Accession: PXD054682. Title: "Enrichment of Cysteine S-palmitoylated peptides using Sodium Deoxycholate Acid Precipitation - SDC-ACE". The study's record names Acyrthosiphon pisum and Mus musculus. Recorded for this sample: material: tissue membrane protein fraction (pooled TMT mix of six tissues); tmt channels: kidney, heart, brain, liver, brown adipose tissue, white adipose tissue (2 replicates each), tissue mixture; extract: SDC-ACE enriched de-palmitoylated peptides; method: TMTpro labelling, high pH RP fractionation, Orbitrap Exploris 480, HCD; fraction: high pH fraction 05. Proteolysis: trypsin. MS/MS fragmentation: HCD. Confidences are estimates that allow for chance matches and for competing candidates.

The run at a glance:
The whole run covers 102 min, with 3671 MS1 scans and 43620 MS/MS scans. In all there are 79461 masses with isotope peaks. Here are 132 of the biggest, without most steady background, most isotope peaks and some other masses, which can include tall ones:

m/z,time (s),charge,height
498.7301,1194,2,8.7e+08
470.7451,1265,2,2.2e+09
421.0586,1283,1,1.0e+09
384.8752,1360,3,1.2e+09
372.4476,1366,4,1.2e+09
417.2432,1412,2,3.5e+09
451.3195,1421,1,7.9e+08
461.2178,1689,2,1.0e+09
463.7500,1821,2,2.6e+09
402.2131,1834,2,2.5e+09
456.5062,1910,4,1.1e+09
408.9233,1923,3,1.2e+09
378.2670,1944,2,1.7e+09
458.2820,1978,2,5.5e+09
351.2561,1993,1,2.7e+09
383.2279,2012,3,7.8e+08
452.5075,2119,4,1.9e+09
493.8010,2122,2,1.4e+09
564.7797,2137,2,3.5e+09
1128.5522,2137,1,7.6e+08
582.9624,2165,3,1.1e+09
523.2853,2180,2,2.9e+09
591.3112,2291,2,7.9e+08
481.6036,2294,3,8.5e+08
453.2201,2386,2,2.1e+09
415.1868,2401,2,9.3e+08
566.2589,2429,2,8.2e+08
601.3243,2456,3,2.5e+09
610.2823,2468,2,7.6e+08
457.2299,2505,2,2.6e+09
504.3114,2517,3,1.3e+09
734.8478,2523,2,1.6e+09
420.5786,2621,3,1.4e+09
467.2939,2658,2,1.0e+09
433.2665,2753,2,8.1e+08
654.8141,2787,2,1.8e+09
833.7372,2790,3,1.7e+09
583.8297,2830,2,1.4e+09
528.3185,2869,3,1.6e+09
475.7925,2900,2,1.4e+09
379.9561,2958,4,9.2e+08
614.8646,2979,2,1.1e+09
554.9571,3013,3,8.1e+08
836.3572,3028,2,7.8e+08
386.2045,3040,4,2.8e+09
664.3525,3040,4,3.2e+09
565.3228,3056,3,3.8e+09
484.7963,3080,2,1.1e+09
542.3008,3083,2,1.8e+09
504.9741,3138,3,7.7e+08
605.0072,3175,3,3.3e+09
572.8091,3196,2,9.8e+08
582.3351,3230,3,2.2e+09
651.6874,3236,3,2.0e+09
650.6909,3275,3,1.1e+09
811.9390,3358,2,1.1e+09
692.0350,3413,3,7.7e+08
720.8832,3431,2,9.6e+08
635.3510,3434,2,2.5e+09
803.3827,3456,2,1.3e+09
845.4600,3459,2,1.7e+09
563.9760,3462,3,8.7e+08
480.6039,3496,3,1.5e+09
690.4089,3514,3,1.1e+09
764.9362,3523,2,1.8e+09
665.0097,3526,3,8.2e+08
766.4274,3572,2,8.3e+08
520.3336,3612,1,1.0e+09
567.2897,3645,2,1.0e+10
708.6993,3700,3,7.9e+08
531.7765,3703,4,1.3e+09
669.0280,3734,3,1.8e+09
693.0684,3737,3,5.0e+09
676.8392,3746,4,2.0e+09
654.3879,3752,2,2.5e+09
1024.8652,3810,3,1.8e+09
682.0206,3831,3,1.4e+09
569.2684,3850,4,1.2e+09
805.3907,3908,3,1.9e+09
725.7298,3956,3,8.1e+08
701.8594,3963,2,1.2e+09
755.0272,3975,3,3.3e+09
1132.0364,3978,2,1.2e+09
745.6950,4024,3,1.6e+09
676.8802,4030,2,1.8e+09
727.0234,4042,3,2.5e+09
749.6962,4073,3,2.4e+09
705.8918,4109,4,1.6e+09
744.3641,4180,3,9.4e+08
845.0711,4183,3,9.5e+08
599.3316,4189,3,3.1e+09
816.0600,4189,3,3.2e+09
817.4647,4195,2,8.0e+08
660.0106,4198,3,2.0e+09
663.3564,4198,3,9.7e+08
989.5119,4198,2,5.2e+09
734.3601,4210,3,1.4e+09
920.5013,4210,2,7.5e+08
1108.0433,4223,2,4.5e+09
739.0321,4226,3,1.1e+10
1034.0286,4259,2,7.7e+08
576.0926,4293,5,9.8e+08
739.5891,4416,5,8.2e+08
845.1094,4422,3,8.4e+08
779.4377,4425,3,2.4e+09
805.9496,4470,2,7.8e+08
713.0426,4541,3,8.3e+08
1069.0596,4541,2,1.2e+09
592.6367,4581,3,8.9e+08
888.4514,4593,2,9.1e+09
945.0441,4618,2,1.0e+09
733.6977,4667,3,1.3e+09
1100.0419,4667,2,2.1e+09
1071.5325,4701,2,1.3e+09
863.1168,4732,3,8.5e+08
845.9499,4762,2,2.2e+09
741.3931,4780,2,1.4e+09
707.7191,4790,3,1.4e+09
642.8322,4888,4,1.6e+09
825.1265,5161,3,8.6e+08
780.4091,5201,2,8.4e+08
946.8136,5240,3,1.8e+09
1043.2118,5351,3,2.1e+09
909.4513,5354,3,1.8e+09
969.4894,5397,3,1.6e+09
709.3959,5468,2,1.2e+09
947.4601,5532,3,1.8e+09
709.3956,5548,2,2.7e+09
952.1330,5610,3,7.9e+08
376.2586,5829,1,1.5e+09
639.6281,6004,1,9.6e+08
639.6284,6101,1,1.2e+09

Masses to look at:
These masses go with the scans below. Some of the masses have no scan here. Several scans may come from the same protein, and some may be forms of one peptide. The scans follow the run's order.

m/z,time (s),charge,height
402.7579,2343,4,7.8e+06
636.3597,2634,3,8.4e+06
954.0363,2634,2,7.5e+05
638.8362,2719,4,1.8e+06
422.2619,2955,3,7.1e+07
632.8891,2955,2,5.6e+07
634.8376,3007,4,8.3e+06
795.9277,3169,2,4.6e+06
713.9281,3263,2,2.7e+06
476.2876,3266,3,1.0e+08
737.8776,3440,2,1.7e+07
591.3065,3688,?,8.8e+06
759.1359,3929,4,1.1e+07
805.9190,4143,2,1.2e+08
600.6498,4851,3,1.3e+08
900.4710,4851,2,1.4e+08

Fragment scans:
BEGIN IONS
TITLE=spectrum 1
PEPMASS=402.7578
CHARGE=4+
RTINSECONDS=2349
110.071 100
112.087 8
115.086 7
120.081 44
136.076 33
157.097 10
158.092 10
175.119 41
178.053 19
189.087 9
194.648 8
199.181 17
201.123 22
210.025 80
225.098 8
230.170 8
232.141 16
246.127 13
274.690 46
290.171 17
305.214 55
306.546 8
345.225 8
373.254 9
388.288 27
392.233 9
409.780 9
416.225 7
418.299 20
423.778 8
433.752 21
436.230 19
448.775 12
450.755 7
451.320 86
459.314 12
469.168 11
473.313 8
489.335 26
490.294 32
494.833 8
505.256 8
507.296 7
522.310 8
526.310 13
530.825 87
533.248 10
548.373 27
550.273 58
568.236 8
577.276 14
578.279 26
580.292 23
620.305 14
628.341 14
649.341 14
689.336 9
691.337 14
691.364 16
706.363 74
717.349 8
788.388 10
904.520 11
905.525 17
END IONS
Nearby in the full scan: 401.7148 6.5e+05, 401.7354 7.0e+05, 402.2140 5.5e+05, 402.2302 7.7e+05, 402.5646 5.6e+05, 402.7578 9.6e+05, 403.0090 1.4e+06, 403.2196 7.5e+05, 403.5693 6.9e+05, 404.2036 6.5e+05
Fragment ions:
mz,ion
451.320,y1+ +K(tmtpro)
548.373,y2+ +P
274.690,y2++
373.254,b4++
423.778,b5++ +T
473.313,b6++ +V
530.825,b7++ +D
522.310,b7-NH3++
112.087,Imm-R-NH3
305.214,intact tag
Matches:
1. K(tmtpro)GVRTVDPK(tmtpro) | moderate
2. (tmtpro)-KGVRTVDPK(tmtpro) | very weak
These differ only in where the modification sits.

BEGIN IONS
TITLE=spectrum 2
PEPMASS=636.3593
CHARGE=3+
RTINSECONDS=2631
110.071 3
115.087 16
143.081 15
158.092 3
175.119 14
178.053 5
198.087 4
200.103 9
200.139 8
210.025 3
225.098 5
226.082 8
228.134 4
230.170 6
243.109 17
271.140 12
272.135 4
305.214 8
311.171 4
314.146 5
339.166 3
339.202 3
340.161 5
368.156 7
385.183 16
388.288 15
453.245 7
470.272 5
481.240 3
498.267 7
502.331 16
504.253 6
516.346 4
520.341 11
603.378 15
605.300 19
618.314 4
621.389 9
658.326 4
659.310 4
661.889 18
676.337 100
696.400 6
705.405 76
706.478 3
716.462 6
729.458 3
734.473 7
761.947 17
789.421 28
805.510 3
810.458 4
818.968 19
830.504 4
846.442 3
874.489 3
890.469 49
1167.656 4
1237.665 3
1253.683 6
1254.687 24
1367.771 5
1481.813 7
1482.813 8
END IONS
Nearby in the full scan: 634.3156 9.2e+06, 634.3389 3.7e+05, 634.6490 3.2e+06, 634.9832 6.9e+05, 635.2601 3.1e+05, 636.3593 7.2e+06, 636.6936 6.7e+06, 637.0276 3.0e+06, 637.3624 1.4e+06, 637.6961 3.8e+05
Fragment ions:
mz,ion
175.119,y1+ +R
504.253,y4+ +SQN
605.300,y5+ +T
676.337,y6+ +A
789.421,y7+ +I
890.469,y8+ +T
661.889,y9++ +K(tmtpro)
705.405,y10++ +S
761.947,y11++ +I
818.968,y12++ +N
143.081,b2+ +AA
271.140,b3+ +Q
385.183,b4+ +N
498.267,b5+ +I
158.092,y1-NH3+
272.135,y2-NH3+
658.326,y6-H2O+
659.310,y6-NH3+
696.400,y10-H2O++
810.458,y12-NH3++
874.489,y13-NH3++
368.156,b4-NH3+
481.240,b5-NH3+
115.087,a2+
470.272,a5+
200.103,int AQ
200.139,int NI-CO
228.134,int NI
243.109,int QN
314.146,int AQN
502.331,int SK(tmtpro)-H2O
520.341,int SK(tmtpro)
603.378,int SK(tmtpro)T-H2O
621.389,int SK(tmtpro)T
734.473,int ISK(tmtpro)T
305.214,intact tag
Matches:
1. AAQNISK(tmtpro)TIATSQNR | very strong

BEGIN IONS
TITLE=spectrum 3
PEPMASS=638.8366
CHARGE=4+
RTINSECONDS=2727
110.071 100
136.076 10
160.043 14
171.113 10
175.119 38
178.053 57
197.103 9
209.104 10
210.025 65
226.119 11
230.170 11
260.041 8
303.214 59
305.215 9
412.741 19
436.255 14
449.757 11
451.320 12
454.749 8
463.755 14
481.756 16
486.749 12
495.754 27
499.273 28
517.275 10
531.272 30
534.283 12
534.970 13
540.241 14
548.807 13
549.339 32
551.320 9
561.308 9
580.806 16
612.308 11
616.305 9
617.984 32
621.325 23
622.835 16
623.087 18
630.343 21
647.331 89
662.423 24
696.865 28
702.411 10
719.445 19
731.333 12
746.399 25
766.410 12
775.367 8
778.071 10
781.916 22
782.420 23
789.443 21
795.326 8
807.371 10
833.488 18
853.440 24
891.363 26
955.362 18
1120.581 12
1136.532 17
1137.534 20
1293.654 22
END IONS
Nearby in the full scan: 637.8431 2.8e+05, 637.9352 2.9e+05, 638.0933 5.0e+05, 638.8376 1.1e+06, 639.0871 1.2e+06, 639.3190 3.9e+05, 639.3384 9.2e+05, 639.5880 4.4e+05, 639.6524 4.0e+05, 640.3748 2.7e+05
Fragment ions:
mz,ion
175.119,y1+ +R
412.741,y4++ +K(tmtpro)GC(cam)
534.283,y7++ +GAD
1293.654,y9+ +PE
647.331,y9++
696.865,y10++ +V
746.399,y11++ +V
781.916,y12++ +A
551.320,b2+ +(tmtpro)-M(ox)V
766.410,b4+ +SQ
853.440,b5+ +S
495.754,b6++ +H
531.272,b7++ +A
580.806,b8++ +V
630.343,b9++ +V
702.411,b4-CH4SO+
789.443,b5-CH4SO+
486.749,b6-H2O++
622.835,prec-CH4SO++++
110.071,Imm-H
305.215,intact tag
623.087,prec-CH4SO++++ iso1
782.420,y12++ iso1
Matches:
1. (tmtpro)-M(ox)VSQSHAVVPEGADK(tmtpro)GC(cam)R | very strong

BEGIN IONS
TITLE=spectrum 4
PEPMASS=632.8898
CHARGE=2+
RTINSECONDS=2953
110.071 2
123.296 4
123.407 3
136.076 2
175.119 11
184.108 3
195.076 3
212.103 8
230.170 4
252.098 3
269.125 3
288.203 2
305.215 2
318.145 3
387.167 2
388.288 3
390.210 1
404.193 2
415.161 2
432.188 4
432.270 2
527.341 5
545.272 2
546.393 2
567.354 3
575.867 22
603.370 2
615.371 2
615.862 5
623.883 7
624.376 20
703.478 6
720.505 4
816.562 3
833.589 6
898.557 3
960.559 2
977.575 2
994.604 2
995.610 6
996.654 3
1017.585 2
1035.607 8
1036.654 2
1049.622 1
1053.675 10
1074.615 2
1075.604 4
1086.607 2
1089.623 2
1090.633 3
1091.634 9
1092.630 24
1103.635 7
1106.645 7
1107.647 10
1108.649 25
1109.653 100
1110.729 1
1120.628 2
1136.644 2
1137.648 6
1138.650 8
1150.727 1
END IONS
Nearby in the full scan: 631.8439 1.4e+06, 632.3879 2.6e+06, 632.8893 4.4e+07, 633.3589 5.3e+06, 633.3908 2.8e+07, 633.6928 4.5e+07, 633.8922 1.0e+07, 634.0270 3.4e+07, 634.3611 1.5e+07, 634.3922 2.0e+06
Fragment ions:
mz,ion
175.119,y1+ +R
288.203,y2+ +L
720.505,y3+ +K(tmtpro)
833.589,y4+ +I
996.654,y5+ +Y
1053.675,y6+ +G
527.341,y6++
1150.727,y7+ +P
575.867,y7++
212.103,b2+ +NP
269.125,b3+ +G
432.188,b4+ +Y
545.272,b5+ +I
977.575,b6+ +K(tmtpro)
703.478,y3-NH3+
816.562,y4-NH3+
1036.654,y6-NH3+
567.354,y7-NH3++
195.076,b2-NH3+
252.098,b3-NH3+
415.161,b4-NH3+
184.108,a2+
404.193,a4+
623.883,prec-H2O++
624.376,prec-NH3++
318.145,int PGY
136.076,Imm-Y
305.215,intact tag
Matches:
1. NPGYIK(tmtpro)LR | very strong

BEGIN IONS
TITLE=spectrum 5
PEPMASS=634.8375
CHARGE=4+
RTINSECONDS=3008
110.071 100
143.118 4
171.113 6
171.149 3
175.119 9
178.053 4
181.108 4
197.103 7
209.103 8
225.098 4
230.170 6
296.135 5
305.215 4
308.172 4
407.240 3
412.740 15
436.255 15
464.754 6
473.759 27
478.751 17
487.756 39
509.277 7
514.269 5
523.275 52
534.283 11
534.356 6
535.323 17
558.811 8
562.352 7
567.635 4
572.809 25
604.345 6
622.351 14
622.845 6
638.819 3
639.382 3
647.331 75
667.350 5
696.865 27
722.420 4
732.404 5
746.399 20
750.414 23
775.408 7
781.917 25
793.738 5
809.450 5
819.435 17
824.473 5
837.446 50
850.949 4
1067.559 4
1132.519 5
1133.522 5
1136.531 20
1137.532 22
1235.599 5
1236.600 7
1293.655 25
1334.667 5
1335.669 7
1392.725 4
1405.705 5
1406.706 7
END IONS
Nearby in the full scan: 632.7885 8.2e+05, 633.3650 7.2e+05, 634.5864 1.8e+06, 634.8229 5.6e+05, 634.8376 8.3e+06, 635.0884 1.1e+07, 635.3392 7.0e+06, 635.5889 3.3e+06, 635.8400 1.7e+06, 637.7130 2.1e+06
Compared with scan 3, the neutral mass is about 16.00 Da lighter. Recurring here: that scan's y1+, y4++, y7++, y9+, y9++, y10++, y11++ and y12++. Shifted by that mass, divided by the ion's charge: that scan's b2+ to 535.323, b4+ to 750.414, b5+ to 837.446, b6++ to 487.756, b7++ to 523.275.
Fragment ions:
mz,ion
175.119,y1+ +R
824.473,y4+ +K(tmtpro)GC(cam)
412.740,y4++
1067.559,y7+ +GAD
534.283,y7++
1293.655,y9+ +PE
647.331,y9++
1392.725,y10+ +V
696.865,y10++
746.399,y11++ +V
781.917,y12++ +A
436.255,b1+ +(tmtpro)-M
535.323,b2+ +V
622.351,b3+ +S
750.414,b4+ +Q
837.446,b5+ +S
487.756,b6++ +H
523.275,b7++ +A
572.809,b8++ +V
638.819,y9-NH3++
604.345,b3-H2O+
732.404,b4-H2O+
819.435,b5-H2O+
478.751,b6-H2O++
514.269,b7-H2O++
722.420,a4+
809.450,a5+
143.118,int AV-CO
171.113,int AV
181.108,int HA-CO
197.103,int SH-CO
209.103,int HA
225.098,int SH
296.135,int SHA
308.172,int HAV
407.240,int HAVV
110.071,Imm-H
305.215,intact tag
Matches:
1. (tmtpro)-MVSQSHAVVPEGADK(tmtpro)GC(cam)R | very strong

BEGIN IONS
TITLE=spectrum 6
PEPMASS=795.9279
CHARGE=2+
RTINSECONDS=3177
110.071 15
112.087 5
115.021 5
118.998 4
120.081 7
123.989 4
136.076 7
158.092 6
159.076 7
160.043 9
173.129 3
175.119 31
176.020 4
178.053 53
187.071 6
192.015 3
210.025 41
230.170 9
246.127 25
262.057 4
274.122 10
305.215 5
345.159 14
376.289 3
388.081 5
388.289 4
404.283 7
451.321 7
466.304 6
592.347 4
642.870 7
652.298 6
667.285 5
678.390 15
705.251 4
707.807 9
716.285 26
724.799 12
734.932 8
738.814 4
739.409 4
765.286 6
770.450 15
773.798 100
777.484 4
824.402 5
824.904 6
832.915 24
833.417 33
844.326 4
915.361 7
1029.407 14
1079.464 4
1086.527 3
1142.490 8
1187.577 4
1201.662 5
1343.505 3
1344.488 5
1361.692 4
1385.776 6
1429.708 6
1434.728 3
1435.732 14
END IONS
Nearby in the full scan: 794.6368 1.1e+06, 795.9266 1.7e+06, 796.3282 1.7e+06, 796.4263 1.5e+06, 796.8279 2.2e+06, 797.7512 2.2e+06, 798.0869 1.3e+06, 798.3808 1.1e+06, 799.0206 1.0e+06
Fragment ions:
mz,ion
451.321,y1+ +K(tmtpro)
739.409,y3+ +C(cam)Q
1086.527,y6+ +SME
1187.577,y7+ +T
404.283,b1+ +(tmtpro)-V
376.289,a1+
305.215,intact tag
Matches:
1. (tmtpro)-VTSMEC(cam)QK(tmtpro) | strong

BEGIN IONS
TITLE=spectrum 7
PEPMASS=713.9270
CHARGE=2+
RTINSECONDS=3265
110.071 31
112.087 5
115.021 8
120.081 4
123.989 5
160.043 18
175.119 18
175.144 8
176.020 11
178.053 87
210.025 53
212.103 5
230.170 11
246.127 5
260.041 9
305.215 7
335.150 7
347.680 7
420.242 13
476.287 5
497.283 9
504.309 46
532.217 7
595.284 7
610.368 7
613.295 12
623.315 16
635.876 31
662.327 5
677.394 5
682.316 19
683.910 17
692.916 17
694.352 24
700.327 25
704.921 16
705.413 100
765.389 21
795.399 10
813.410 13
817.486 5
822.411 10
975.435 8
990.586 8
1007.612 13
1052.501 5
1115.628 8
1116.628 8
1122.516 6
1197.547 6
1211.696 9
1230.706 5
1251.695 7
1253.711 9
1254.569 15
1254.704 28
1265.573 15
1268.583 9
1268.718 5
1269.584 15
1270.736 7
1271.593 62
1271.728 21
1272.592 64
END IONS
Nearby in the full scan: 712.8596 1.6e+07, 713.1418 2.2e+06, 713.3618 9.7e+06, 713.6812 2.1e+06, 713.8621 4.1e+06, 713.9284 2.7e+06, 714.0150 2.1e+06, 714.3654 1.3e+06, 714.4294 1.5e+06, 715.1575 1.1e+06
Fragment ions:
mz,ion
175.119,y1+ +R
497.283,y5+
610.368,y6+ +L
1007.612,y10+
504.309,y10++
420.242,b1+ +(tmtpro)-D
817.486,b5+
990.586,y10-NH3+
704.921,prec-H2O++
705.413,prec-NH3++
112.087,Imm-R-NH3
305.215,intact tag
Matches:
1. (tmtpro)-DLAGRLPAGPR | strong

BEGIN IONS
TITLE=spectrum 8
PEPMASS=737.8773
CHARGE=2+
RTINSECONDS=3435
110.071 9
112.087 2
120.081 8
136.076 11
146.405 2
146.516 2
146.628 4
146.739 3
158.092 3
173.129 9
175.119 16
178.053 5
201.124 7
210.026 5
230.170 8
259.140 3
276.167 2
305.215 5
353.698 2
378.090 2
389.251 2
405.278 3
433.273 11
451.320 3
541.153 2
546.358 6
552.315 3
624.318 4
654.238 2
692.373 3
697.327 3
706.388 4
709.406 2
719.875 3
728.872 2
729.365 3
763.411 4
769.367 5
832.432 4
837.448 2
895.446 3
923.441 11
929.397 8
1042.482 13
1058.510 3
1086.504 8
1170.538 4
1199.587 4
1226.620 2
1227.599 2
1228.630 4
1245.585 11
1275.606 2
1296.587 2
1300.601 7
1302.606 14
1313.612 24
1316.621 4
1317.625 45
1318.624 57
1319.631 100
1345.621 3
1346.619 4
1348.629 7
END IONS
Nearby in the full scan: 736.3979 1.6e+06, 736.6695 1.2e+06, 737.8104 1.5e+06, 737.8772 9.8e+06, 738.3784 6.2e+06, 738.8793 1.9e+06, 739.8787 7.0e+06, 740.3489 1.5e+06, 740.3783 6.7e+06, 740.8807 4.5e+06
Fragment ions:
mz,ion
175.119,y1+ +R
276.167,y2+ +T
389.251,y3+ +L
552.315,y4+ +Y
769.367,y6+ +GC(cam)
929.397,y7+ +C(cam)
1042.482,y8+ +L
433.273,b1+ +(tmtpro)-Q
546.358,b2+ +L
706.388,b3+ +C(cam)
763.411,b4+ +G
923.441,b5+ +C(cam)
1086.504,b6+ +Y
1199.587,b7+ +L
158.092,y1-NH3+
259.140,y2-NH3+
405.278,a1+
895.446,a5+
1058.510,a6+
728.872,prec-H2O++
729.365,prec-NH3++
378.090,int C(cam)GC(cam)
541.153,int C(cam)GC(cam)Y
112.087,Imm-R-NH3
136.076,Imm-Y
305.215,intact tag
Matches:
1. (tmtpro)-QLC(cam)GC(cam)YLTR | very strong

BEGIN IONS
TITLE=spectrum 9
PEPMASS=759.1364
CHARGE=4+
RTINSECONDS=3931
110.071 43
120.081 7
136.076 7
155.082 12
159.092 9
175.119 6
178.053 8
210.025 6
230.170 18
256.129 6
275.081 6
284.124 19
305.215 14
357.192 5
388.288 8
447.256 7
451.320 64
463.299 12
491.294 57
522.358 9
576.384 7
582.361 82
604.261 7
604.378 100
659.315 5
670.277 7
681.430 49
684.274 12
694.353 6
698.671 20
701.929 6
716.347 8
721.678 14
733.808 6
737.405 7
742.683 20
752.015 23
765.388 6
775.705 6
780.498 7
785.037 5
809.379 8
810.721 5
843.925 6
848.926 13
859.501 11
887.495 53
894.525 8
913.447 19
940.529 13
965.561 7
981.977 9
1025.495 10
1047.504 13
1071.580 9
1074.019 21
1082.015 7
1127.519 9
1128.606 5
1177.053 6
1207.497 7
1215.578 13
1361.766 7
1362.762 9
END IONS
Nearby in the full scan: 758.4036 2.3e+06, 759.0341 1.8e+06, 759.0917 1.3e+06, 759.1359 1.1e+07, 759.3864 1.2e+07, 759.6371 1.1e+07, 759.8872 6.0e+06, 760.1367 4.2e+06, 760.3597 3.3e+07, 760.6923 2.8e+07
Fragment ions:
mz,ion
451.320,y1+ +K(tmtpro)
582.361,y2+ +M
681.430,y3+ +V
780.498,y4+ +V
940.529,y5+ +C(cam)
848.926,y11++
913.447,y12++ +E
981.977,y13++ +H
1025.495,y14++ +S
1074.019,y15++ +P
716.347,y15+++
1215.578,y18++ +PGE
810.721,y18+++
491.294,b1+ +(tmtpro)-W
604.378,b2+ +L
887.495,b5+ +PGE
1071.580,b7+ +PS
1047.504,b15++
698.671,b15+++
1127.519,b16++ +C(cam)
752.015,b16+++
1177.053,b17++ +V
785.037,b17+++
463.299,a1+
576.384,a2+
859.501,a5+
155.082,int PG
284.124,int PGE
110.071,Imm-H
159.092,Imm-W
305.215,intact tag
Matches:
1. (tmtpro)-WLPGEPSHENNRQEDC(cam)VVMK(tmtpro) | very strong

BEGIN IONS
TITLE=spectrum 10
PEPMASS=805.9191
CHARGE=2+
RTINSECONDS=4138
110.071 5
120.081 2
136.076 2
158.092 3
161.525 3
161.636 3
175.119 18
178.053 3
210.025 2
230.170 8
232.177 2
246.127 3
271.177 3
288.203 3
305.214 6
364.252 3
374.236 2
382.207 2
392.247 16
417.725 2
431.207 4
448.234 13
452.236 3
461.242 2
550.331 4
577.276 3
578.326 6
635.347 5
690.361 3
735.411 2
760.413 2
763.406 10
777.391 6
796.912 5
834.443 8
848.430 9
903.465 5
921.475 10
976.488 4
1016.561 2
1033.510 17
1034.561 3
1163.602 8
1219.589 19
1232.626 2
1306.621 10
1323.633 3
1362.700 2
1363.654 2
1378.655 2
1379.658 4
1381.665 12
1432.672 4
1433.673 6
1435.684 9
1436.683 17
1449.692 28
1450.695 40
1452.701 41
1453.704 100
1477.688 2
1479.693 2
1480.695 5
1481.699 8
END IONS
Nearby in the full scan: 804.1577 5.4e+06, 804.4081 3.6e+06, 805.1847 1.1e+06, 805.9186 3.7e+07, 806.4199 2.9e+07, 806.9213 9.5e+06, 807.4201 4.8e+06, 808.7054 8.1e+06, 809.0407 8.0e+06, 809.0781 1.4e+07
Fragment ions:
mz,ion
175.119,y1+ +R
288.203,y2+ +L
448.234,y3+ +C(cam)
577.276,y4+ +E
690.361,y5+ +L
777.391,y6+ +S
848.430,y7+ +A
976.488,y8+ +Q
1033.510,y9+ +G
1219.589,y10+ +W
392.247,b1+ +(tmtpro)-S
578.326,b2+ +W
635.347,b3+ +G
763.406,b4+ +Q
834.443,b5+ +A
921.475,b6+ +S
1034.561,b7+ +L
1163.602,b8+ +E
1323.633,b9+ +C(cam)
158.092,y1-NH3+
271.177,y2-NH3+
431.207,y3-NH3+
903.465,b6-H2O+
364.252,a1+
550.331,a2+
735.411,a4+
796.912,prec-H2O++
305.214,intact tag
Matches:
1. (tmtpro)-SWGQASLEC(cam)LR | very strong

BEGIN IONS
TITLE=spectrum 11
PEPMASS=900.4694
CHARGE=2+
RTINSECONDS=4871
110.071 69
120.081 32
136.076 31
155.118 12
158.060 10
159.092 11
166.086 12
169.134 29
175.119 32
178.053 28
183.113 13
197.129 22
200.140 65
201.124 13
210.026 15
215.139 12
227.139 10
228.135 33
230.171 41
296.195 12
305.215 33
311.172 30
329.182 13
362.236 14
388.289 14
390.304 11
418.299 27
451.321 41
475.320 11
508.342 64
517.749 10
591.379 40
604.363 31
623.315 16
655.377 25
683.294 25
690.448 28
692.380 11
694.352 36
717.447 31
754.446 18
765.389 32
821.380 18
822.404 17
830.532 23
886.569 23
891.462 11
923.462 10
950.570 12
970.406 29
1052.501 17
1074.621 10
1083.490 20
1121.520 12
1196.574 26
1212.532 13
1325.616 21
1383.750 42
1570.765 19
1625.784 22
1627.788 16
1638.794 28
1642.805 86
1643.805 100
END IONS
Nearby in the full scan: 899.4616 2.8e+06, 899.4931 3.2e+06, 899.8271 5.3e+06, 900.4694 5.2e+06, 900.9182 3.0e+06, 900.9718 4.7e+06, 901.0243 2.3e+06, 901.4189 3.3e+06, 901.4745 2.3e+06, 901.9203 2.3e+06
Fragment ions:
mz,ion
175.119,y1+ +R
683.294,y5+
970.406,y8+ +ASE
1083.490,y9+ +I
1196.574,y10+ +L
1325.616,y11+ +E
362.236,b1+ +(tmtpro)-G
475.320,b2+ +L
604.363,b3+ +E
717.447,b4+ +L
830.532,b5+ +I
891.462,prec-H2O++
120.081,Imm-F
305.215,intact tag
Matches:
1. (tmtpro)-GLELIASENFC(cam)SR | very strong

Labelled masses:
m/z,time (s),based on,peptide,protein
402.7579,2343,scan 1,K(tmtpro)GVRTVDPK(tmtpro) (uncertain),"Shmt2, if the peptide is right"
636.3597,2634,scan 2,AAQNISK(tmtpro)TIATSQNR,Phb2
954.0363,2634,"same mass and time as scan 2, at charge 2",AAQNISK(tmtpro)TIATSQNR,Phb2
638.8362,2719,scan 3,(tmtpro)-M(ox)VSQSHAVVPEGADK(tmtpro)GC(cam)R,Mrc1
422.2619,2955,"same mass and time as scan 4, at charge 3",NPGYIK(tmtpro)LR,Phb2
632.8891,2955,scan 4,NPGYIK(tmtpro)LR,Phb2
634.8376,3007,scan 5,(tmtpro)-MVSQSHAVVPEGADK(tmtpro)GC(cam)R,Mrc1
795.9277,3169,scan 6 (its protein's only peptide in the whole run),(tmtpro)-VTSMEC(cam)QK(tmtpro),Tmem141 (rests on one peptide)
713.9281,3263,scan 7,(tmtpro)-DLAGRLPAGPR,Phb2
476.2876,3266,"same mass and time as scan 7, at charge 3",(tmtpro)-DLAGRLPAGPR,Phb2
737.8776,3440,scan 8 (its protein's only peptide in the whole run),(tmtpro)-QLC(cam)GC(cam)YLTR,Tmlhe (rests on one peptide)
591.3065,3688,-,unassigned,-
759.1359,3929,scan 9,(tmtpro)-WLPGEPSHENNRQEDC(cam)VVMK(tmtpro),Mrc1
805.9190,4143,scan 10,(tmtpro)-SWGQASLEC(cam)LR,Mrc1
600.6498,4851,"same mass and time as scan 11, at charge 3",(tmtpro)-GLELIASENFC(cam)SR,Shmt2
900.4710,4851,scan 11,(tmtpro)-GLELIASENFC(cam)SR,Shmt2

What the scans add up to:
- Scans 2, 4 and 7: 3 peptides of Prohibitin-2 (Phb2, O35129). These scans cover residues 7-17, 245-252 and 256-270 of its 299 residues.
- Scans 3, 5, 9 and 10: 3 peptides of Macrophage mannose receptor 1 (Mrc1, Q61830). These scans cover residues 448-467, 488-505 and 1254-1264 of its 1456 residues.